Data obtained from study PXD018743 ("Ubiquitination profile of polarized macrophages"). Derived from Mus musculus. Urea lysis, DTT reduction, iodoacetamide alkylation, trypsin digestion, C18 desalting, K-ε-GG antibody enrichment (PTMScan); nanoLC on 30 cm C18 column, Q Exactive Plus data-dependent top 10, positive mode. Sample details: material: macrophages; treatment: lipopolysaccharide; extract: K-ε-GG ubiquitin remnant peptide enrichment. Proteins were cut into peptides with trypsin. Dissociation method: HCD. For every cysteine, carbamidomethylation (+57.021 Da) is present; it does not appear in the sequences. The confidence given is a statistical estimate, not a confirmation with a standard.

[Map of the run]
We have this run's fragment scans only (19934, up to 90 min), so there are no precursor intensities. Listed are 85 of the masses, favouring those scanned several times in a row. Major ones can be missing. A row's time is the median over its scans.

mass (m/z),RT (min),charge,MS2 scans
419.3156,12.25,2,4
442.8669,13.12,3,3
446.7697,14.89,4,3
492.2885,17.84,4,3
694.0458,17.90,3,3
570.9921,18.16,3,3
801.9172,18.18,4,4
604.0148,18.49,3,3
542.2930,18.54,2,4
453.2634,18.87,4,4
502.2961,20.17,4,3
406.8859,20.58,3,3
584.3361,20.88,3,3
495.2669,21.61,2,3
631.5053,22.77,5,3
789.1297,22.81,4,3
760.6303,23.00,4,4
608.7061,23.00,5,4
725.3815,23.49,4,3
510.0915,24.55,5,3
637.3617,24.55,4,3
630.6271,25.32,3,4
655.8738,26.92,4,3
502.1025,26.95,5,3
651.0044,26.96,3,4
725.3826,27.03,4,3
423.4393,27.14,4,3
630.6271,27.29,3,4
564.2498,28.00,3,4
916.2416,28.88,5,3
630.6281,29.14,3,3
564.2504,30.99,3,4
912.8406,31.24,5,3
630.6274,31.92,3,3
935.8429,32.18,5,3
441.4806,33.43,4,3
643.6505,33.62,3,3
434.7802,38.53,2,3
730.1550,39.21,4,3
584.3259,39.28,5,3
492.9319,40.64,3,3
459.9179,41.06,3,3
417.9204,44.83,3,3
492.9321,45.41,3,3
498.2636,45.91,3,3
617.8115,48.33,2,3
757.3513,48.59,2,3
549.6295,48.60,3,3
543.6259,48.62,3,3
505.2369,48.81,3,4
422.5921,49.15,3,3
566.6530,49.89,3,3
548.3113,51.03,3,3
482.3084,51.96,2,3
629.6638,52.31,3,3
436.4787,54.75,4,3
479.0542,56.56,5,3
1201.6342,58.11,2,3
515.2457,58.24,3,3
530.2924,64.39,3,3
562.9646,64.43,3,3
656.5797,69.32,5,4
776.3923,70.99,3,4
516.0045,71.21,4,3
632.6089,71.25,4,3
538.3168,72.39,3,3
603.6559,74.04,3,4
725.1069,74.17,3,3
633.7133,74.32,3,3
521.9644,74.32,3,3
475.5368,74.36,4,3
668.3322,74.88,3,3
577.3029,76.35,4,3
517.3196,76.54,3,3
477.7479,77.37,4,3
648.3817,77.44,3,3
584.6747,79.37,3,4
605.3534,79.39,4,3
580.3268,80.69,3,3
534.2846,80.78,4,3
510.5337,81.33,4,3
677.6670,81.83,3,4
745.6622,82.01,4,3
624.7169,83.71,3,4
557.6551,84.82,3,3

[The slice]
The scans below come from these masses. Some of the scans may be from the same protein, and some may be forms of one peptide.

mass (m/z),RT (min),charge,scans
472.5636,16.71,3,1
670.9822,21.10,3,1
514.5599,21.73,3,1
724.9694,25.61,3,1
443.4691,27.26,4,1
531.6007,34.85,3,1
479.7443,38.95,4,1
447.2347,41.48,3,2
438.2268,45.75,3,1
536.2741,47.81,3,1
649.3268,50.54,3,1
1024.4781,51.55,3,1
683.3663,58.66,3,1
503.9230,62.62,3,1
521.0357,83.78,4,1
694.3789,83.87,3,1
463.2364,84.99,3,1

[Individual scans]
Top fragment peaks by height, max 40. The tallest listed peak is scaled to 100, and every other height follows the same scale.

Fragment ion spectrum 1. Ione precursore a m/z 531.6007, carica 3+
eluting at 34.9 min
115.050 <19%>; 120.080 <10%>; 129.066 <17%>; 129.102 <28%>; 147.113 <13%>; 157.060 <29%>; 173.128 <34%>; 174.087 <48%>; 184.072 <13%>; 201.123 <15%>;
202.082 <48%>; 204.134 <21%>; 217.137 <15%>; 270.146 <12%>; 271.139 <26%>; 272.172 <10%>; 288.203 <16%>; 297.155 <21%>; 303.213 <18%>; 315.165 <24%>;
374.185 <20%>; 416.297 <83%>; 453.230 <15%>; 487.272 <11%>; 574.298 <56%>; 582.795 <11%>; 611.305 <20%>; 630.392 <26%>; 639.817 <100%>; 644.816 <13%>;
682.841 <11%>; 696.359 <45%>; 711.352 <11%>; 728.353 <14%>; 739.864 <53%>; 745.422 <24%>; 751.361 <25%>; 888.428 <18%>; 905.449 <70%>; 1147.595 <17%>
Ions assigned: y1 147.113 | y2 204.134 | y7 751.361 | y8 888.428 | y11 2+ 682.841 | y12 2+ 711.352 | y13 2+ 739.864 | b4 315.165 | y1-H2O 129.102 | b4-H2O 297.155 | imm. F 120.080
Suggested sequence: IGGSFK[GG]HPSSFEGK picked at isotope +1 - 99%
Protein: Lathosterol oxidase (Sc5d, O88822)

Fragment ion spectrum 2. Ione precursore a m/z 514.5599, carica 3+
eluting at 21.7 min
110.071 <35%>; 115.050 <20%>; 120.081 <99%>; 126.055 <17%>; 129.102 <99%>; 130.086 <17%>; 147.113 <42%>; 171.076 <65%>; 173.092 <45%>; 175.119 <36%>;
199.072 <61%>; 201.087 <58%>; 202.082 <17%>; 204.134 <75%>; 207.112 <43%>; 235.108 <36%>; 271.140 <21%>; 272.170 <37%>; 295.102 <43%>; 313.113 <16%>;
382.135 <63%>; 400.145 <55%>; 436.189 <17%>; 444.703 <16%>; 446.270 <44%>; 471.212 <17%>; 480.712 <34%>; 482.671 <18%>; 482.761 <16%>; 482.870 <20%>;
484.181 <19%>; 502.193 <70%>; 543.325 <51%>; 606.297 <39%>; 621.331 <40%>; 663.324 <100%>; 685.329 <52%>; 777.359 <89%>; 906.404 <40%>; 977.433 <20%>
Ions assigned: y1 147.113 | y2 204.134 | y3 446.270 | y4 606.297 | y5 663.324 | y6 777.359 | y7 906.404 | y8 977.433 | y1-H2O 129.102 | y1-NH3 130.086 | y7-H2O 2+ 444.703 | y8-NH3 2+ 480.712 | b2-H2O 199.072 | b3-H2O 313.113 | b4-H2O 400.145 | internal AE-CO 173.092 | internal AE 201.087 | internal SN 202.082 | internal SF-CO 207.112 | internal SF 235.108 | imm. F 120.081
Suggested sequence: ESNSFAENGCK[GG]GK - 99%
Protein: Lathosterol oxidase (Sc5d, O88822)

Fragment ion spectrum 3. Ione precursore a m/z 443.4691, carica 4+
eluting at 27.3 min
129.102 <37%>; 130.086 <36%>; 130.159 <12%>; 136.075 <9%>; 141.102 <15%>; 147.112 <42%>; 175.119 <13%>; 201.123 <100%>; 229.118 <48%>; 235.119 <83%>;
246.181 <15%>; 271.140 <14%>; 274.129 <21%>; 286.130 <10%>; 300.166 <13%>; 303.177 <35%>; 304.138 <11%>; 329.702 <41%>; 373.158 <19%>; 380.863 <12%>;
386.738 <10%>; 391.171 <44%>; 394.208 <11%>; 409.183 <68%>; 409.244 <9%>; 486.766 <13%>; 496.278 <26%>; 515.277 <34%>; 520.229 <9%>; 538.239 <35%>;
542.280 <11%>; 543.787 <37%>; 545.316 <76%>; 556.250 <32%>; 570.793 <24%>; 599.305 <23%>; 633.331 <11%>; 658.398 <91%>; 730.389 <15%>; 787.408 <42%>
Ions assigned: y1 147.112 | y2 246.181 | y3 409.244 | y4 496.278 | y5 633.331 | y6 730.389 | y7 787.408 | y7 2+ 394.208 | y8 2+ 515.277 | y9 2+ 543.787 | b2 235.119 | b4 409.183 | b5 556.250 | y1-H2O 129.102 | y1-NH3 130.086 | y10-H2O 2+ 599.305 | b3-H2O 304.138 | b4-H2O 391.171 | b5-H2O 538.239 | internal GK[GG] 300.166 | imm. Y 136.075
Suggested sequence: HPSSFEGK[GG]GPHSYVK - 99%
Protein: Lathosterol oxidase (Sc5d, O88822)

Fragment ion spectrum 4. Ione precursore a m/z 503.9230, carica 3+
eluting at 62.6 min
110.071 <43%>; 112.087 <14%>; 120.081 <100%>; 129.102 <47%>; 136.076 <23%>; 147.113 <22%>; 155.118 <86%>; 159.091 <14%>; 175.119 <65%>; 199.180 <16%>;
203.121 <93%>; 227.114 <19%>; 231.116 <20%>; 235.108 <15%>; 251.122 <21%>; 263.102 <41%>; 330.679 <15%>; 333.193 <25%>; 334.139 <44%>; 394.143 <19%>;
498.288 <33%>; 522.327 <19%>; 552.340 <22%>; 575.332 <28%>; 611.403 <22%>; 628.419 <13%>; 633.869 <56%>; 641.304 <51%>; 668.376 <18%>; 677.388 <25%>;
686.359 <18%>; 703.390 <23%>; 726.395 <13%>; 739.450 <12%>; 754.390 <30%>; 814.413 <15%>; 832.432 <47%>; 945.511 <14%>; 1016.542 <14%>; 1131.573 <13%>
Ions assigned: y1 147.113 | y2 333.193 | y3 575.332 | y4 703.390 | y5 832.432 | y6 945.511 | y7 1016.542 | y8 1131.573 | b2 231.116 | y1-H2O 129.102 | y4-NH3 686.359 | y5-H2O 814.413 | a2 203.121 | internal FDA 334.139 | internal MFD 394.143 | imm. F 120.081 | imm. W 159.091
Suggested sequence: VMFDALEQK[GG]WK picked at isotope +1 - 99%
Protein: Ubiquitin carboxyl-terminal hydrolase 47 (Usp47, Q8BY87)

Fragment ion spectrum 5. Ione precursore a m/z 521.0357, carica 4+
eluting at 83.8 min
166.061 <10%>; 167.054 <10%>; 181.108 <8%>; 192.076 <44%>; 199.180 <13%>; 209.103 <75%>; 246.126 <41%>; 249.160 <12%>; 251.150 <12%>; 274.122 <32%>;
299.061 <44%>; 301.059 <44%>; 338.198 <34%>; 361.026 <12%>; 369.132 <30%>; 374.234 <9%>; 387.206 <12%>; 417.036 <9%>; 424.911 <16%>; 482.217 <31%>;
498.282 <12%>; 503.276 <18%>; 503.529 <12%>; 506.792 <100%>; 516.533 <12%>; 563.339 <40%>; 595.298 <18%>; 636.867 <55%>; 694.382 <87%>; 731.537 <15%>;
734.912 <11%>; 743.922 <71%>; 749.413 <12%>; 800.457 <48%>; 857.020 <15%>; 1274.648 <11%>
Ions assigned: y6 2+ 374.234 | y8 2+ 506.792 | y8 3+ 338.198 | y9 2+ 563.339 | y10 2+ 636.867 | y10 3+ 424.911 | y12 2+ 743.922 | y13 2+ 800.457 | y16 4+ 503.276 | b2 209.103 | b3 369.132 | b4 482.217 | b5 595.298 | b6 694.382 | y8-NH3 2+ 498.282 | y12-H2O 2+ 734.912 | a2 181.108 | precursor-H2O 4+ 516.533 | internal CL-CO 246.126 | internal LH 251.150 | internal CL 274.122 | internal CLL 387.206 | y16 4+ 13C 503.529
Suggested sequence: AHCLLVDFLHQVGLFRR - 99%
Protein: Nuclear pore complex protein Nup133 (Nup133, Q8R0G9)

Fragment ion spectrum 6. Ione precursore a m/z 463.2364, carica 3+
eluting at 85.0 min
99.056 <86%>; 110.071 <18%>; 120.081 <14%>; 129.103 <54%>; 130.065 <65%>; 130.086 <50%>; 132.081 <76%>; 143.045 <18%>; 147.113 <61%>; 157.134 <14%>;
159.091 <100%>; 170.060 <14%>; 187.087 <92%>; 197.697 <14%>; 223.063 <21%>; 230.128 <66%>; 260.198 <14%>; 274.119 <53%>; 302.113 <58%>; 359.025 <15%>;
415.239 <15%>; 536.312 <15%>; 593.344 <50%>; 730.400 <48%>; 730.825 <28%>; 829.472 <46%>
Ions assigned: y1 147.113 | y2 260.198 | y4 593.344 | y5 730.400 | y6 829.472 | y6 2+ 415.239 | y1-H2O 129.103 | y1-NH3 130.086 | a2 230.128 | internal WD-CO 274.119 | internal WD 302.113 | imm. H 110.071 | imm. F 120.081 | imm. W 159.091
Suggested sequence: AWDWVHWFLK - 95%
Protein: Membrane-bound acylglycerophosphatidylinositol O-acyltransferase MBOAT7 (Mboat7, Q8CHK3)

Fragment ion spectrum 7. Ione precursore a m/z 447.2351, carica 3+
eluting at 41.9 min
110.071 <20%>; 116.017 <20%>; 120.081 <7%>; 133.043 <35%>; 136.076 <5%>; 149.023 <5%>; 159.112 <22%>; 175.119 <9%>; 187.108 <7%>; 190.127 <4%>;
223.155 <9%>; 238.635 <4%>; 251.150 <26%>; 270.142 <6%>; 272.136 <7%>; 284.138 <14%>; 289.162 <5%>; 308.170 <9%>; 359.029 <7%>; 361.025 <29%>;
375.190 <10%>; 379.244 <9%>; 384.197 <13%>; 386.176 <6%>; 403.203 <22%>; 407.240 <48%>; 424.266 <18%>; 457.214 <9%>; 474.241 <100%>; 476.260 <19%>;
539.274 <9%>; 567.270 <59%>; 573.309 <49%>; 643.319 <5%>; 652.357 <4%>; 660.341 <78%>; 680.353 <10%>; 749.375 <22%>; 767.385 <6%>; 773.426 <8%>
Ions assigned: y1 175.119 | y2 289.162 | y3 403.203 | y4 474.241 | y5 573.309 | y6 660.341 | y7 773.426 | b2 251.150 | b3 308.170 | b4 407.240 | b5 567.270 | b5 2+ 284.138 | b6 680.353 | b7 767.385 | b7 2+ 384.197 | y2-NH3 272.136 | y3-NH3 386.176 | y4-NH3 457.214 | y6-NH3 643.319 | b7-H2O 749.375 | b7-H2O 2+ 375.190 | a2 223.155 | a4 379.244 | a5 539.274 | a6 652.357 | internal SV-CO 159.112 | internal SV 187.108 | imm. H 110.071 | imm. C(cam) 133.043
Suggested sequence: HIGVCISVANNR - 85%; HLGVCISVANNR - 10%
The I/L forms fit the peaks equally well.
Protein: Heterogeneous nuclear ribonucleoprotein Q (Syncrip, Q7TMK9)

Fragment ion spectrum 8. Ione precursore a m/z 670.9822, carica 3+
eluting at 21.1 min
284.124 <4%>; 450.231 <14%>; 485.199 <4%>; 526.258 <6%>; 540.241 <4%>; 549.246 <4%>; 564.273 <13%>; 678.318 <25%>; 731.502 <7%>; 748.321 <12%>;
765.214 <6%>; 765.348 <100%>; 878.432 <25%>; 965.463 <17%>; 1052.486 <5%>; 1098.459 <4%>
Ions assigned: y4 450.231 | y5 564.273 | y6 678.318 | y7 765.348 | y8 878.432 | y9 965.463 | y7-NH3 748.321 | b3-H2O 284.124 | b4-H2O 526.258
Suggested sequence: EATK[GG]AETNSSISNNSTSR - 90%
Protein: Isoform 2 of Ski-like protein (Skil, Q60665-2) (or a close relative)

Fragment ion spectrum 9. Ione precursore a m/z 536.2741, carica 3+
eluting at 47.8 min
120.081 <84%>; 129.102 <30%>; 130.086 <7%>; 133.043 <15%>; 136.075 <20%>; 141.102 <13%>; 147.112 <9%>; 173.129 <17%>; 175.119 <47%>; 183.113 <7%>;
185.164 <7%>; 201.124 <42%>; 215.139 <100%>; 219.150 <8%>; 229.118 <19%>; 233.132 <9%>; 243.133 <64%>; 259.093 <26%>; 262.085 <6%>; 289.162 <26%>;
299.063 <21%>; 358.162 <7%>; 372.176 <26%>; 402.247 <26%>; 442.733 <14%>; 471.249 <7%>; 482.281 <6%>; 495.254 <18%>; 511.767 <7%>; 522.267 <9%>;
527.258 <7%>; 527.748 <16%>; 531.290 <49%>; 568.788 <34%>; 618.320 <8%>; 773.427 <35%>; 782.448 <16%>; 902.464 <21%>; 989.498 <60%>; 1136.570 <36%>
Ions assigned: y1 175.119 | y2 289.162 | y3 402.247 | y4 531.290 | y5 773.427 | y6 902.464 | y7 989.498 | y7 2+ 495.254 | y8 1136.570 | y8 2+ 568.788 | b2 243.133 | b3 372.176 | b4 471.249 | b5 618.320 | y6-H2O 2+ 442.733 | a2 215.139 | internal EV-CO 201.124 | internal EV 229.118 | internal EE 259.093 | internal EEV 358.162 | imm. F 120.081
Suggested sequence: LEEVFSEK[GG]ELNR - 99%
Protein: Geranylgeranyl transferase type-1 subunit beta (Pggt1b, Q8BUY9)

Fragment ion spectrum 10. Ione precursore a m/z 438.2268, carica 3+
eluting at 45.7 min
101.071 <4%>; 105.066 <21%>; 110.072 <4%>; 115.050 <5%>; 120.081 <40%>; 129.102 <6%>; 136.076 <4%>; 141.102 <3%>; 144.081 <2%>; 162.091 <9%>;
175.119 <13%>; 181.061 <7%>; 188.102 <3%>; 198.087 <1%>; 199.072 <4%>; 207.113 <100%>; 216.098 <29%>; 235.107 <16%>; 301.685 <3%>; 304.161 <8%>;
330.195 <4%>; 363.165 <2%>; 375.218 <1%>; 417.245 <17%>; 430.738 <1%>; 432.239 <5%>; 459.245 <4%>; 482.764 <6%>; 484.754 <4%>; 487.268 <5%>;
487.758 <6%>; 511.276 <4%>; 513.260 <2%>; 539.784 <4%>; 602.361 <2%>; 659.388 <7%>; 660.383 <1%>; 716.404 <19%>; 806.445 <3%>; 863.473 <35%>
Ions assigned: y1 175.119 | y2 304.161 | y3 417.245 | y4 659.388 | y4 2+ 330.195 | y5 716.404 | y6 863.473 | y6 2+ 432.239 | y8 2+ 539.784 | b2 235.107 | y7-H2O 2+ 487.268 | y7-NH3 2+ 487.758 | a2 207.113 | internal SQ-CO 188.102 | internal SQ-H2O 198.087 | internal SQ 216.098 | internal FSQ 363.165 | imm. Q 101.071 | imm. F 120.081
Suggested sequence: SFSQFGK[GG]LER - 99%
Protein: Heterogeneous nuclear ribonucleoprotein Q (Syncrip, Q7TMK9)

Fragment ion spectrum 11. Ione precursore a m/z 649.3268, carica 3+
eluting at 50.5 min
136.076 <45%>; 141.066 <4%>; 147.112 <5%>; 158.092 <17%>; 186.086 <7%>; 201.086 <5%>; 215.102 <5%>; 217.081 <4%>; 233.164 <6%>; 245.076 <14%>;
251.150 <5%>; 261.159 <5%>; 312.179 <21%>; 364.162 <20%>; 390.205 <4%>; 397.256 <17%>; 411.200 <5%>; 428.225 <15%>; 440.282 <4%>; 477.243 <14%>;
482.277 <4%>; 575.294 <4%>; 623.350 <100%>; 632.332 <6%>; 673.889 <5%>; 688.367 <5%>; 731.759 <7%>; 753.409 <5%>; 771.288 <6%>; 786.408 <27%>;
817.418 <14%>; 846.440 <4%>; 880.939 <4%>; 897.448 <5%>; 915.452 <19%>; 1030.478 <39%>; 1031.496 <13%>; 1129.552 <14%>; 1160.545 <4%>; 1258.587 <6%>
Ions assigned: y1 147.112 | y3 397.256 | y5 623.350 | y5 2+ 312.179 | y6 786.408 | y7 915.452 | y8 1030.478 | y9 1129.552 | y10 1258.587 | y13 2+ 880.939 | b2 186.086 | b3 428.225 | b4 575.294 | b5 688.367 | b6 817.418 | b8 1031.496 | b9 1160.545 | y7-H2O 897.448 | b3-NH3 411.200 | a2 158.092 | internal VD 215.102 | internal DE-CO 217.081 | internal FL-CO 233.164 | internal DE 245.076 | internal HI 251.150 | internal FL 261.159 | internal PEH 364.162 | internal PEHI 477.243 | internal K[GG]FLE 632.332 | imm. Y 136.076
Suggested sequence: NAK[GG]FLEVDEYPEHIK - 99%
Protein: Ubiquitin carboxyl-terminal hydrolase 47 (Usp47, Q8BY87)

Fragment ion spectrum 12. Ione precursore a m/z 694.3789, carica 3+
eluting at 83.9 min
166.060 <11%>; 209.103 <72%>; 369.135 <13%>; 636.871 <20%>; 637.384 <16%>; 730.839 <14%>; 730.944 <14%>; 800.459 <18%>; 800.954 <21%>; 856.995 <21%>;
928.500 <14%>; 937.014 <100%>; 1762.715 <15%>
The same neutral mass as scan 5, at another charge and at about the same time. The peaks in common include that scan's b2, b3, y10 2+ and y13 2+.
Ions assigned: y10 2+ 636.871 | y13 2+ 800.459 | y14 2+ 856.995 | y15 2+ 937.014 | b2 209.103 | b3 369.135 | y15-NH3 2+ 928.500 | y13 2+ 13C 800.954
Suggested sequence: AHCLLVDFLHQVGLFRR - 90%
Protein: Nuclear pore complex protein Nup133 (Nup133, Q8R0G9)

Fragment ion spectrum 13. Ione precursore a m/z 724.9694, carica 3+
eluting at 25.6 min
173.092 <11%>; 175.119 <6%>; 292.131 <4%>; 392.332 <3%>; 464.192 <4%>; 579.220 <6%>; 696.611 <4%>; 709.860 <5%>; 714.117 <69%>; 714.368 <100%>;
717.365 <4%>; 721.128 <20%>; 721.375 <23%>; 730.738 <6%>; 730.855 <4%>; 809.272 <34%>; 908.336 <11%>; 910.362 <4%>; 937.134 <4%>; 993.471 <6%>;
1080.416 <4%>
Ions assigned: y1 175.119 | y3 464.192 | y4 579.220 | y6 809.272 | y7 908.336 | b2 173.092 | y16-NH3 2+ 910.362
Suggested sequence: TAYQK[GG]AGGDSGNVDDDCER picked at isotope +1 - 90%
Protein: Ubiquitin carboxyl-terminal hydrolase 47 (Usp47, Q8BY87)

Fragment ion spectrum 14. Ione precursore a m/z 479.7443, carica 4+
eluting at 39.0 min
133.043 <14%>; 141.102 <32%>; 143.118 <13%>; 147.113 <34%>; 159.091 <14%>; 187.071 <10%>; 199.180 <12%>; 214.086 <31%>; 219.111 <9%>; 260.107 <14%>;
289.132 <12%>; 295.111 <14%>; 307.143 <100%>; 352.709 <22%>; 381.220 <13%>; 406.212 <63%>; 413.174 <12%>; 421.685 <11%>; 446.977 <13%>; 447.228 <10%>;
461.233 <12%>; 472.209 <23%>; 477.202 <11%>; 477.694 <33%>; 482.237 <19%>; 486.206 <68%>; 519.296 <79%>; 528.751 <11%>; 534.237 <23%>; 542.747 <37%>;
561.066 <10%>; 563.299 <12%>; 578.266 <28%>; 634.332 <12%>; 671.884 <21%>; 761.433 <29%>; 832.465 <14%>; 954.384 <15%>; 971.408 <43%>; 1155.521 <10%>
Ions assigned: y1 147.113 | y2 307.143 | y3 406.212 | y4 519.296 | y5 761.433 | y5 2+ 381.220 | y6 832.465 | b4 482.237 | b8 2+ 421.685 | b9 971.408 | b9 2+ 486.206 | b10 2+ 542.747 | b11 1155.521 | b11 2+ 578.266 | y2-H2O 289.132 | b8-NH3 2+ 413.174 | b9-NH3 954.384 | b9-H2O 2+ 477.202 | b9-NH3 2+ 477.694 | b10-NH3 2+ 534.237 | internal EG 187.071 | internal VC 260.107 | imm. C(cam) 133.043
Suggested sequence: KSEHSSEGELAK[GG]LVCK - 99%
Protein: Basigin (Bsg, P18572)

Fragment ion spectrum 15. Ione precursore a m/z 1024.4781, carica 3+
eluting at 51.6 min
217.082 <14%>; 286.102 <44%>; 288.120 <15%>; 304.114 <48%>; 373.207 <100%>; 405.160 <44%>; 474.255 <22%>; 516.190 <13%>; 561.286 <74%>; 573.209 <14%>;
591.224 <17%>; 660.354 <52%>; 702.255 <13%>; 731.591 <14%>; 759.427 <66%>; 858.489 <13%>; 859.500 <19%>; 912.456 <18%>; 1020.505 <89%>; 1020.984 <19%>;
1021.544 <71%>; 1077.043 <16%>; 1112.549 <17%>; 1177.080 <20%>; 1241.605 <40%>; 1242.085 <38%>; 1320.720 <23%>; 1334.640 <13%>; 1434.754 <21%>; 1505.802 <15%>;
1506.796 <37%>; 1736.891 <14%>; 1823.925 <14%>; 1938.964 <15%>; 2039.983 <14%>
Ions assigned: y3 373.207 | y4 474.255 | y5 561.286 | y6 660.354 | y7 759.427 | y8 858.489 | y9 1021.544 | y11 1320.720 | y12 1434.754 | y13 1505.802 | b3 304.114 | b4 405.160 | b6 591.224 | b3-H2O 286.102 | b6-H2O 573.209 | b7-H2O 702.255 | internal DT 217.082 | internal TGE 288.120
Suggested sequence: TSDTGEEEAITN[Deamidated]STEANGK[GG]YVVVSTPEK - 60%; TSDTGEEEAITNSTEAN[Deamidated]GK[GG]YVVVSTPEK - 25%; TSDTGEEEAITNSTEANGK[GG]YVVVSTPEK picked at isotope +1 - 5%
The extra dalton could be deamidation or an isotope peak.
Protein: Basigin (Bsg, P18572)

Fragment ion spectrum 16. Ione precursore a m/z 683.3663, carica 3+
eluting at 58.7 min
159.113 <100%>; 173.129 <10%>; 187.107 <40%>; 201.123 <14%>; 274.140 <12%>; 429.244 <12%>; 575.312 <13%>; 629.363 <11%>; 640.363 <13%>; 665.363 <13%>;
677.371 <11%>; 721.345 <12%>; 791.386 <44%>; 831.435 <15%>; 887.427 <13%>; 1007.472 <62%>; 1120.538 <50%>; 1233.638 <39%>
Ions assigned: y6 575.312 | y8 791.386 | y10 1007.472 | y11 1120.538 | y12 1233.638 | y15 2+ 831.435 | b2 187.107 | b3 274.140 | b11 2+ 629.363 | a2 159.113 | precursor-H2O 3+ 677.371 | internal SI-CO 173.129 | internal SI 201.123 | internal SK[GG]V 429.244
Suggested sequence: SVSISK[GG]VLLSEDTSGGNIK - 90%
Protein: Isoform 1 of Natural resistance-associated macrophage protein 2 (Slc11a2, P49282-2) (or a close relative)

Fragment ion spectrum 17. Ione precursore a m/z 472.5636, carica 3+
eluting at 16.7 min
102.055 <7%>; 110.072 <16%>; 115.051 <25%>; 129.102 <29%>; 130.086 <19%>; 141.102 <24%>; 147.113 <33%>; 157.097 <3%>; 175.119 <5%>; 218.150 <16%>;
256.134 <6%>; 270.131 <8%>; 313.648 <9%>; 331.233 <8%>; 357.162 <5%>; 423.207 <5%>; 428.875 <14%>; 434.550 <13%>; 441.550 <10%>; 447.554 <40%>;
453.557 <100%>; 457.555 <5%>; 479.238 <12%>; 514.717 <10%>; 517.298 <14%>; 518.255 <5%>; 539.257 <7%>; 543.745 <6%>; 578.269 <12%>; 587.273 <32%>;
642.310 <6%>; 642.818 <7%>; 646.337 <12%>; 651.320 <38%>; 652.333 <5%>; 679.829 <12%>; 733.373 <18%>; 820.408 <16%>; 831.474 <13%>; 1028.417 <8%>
Ions assigned: y1 147.113 | y2 218.150 | y3 331.233 | y5 517.298 | y6 646.337 | y7 733.373 | y8 820.408 | y9 2+ 479.238 | y11 2+ 587.273 | y1-H2O 129.102 | y1-NH3 130.086 | b4-H2O 578.269 | imm. E 102.055 | imm. H 110.072
Suggested sequence: K[GG]SEHSSEGELAK - 99%
Protein: Basigin (Bsg, P18572)

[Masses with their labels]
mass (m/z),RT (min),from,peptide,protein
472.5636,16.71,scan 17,K[GG]SEHSSEGELAK,Bsg
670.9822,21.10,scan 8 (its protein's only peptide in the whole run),EATK[GG]AETNSSISNNSTSR,Skil (or a close relative) (rests on one peptide)
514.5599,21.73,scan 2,ESNSFAENGCK[GG]GK,Sc5d
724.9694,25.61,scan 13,TAYQK[GG]AGGDSGNVDDDCER picked at isotope +1,Usp47
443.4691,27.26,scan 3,HPSSFEGK[GG]GPHSYVK,Sc5d
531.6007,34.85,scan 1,IGGSFK[GG]HPSSFEGK picked at isotope +1,Sc5d
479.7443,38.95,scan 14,KSEHSSEGELAK[GG]LVCK,Bsg
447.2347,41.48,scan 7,HIGVCISVANNR,Syncrip
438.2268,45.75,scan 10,SFSQFGK[GG]LER,Syncrip
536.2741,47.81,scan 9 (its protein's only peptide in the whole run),LEEVFSEK[GG]ELNR,Pggt1b (rests on one peptide)
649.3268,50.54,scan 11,NAK[GG]FLEVDEYPEHIK,Usp47
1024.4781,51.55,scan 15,TSDTGEEEAITN[Deamidated]STEANGK[GG]YVVVSTPEK (uncertain),Bsg
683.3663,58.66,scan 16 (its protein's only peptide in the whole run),SVSISK[GG]VLLSEDTSGGNIK,Slc11a2 (or a close relative) (rests on one peptide)
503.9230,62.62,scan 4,VMFDALEQK[GG]WK picked at isotope +1,Usp47
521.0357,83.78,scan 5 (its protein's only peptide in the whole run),AHCLLVDFLHQVGLFRR,Nup133 (rests on one peptide)
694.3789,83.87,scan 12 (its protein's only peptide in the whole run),AHCLLVDFLHQVGLFRR,Nup133 (rests on one peptide)
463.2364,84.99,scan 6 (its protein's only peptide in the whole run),AWDWVHWFLK,Mboat7 (rests on one peptide)

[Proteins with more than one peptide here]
- Scans 1, 2 and 3: 3 peptides of Lathosterol oxidase (Sc5d, O88822). These scans cover residues 250-270 and 276-288 of its 299 residues.
- Scans 4, 11 and 13: 3 peptides of Ubiquitin carboxyl-terminal hydrolase 47 (Usp47, Q8BY87). These scans cover residues 279-289, 569-583 and 840-858 of its 1376 residues.
- Scans 7 and 10: 2 peptides of Heterogeneous nuclear ribonucleoprotein Q (Syncrip, Q7TMK9). These scans cover residues 233-244 and 357-366 of its 623 residues.
- Scans 14, 15 and 17: 3 peptides of Basigin (Bsg, P18572). These scans cover residues 228-243 and 259-286 of its 389 residues.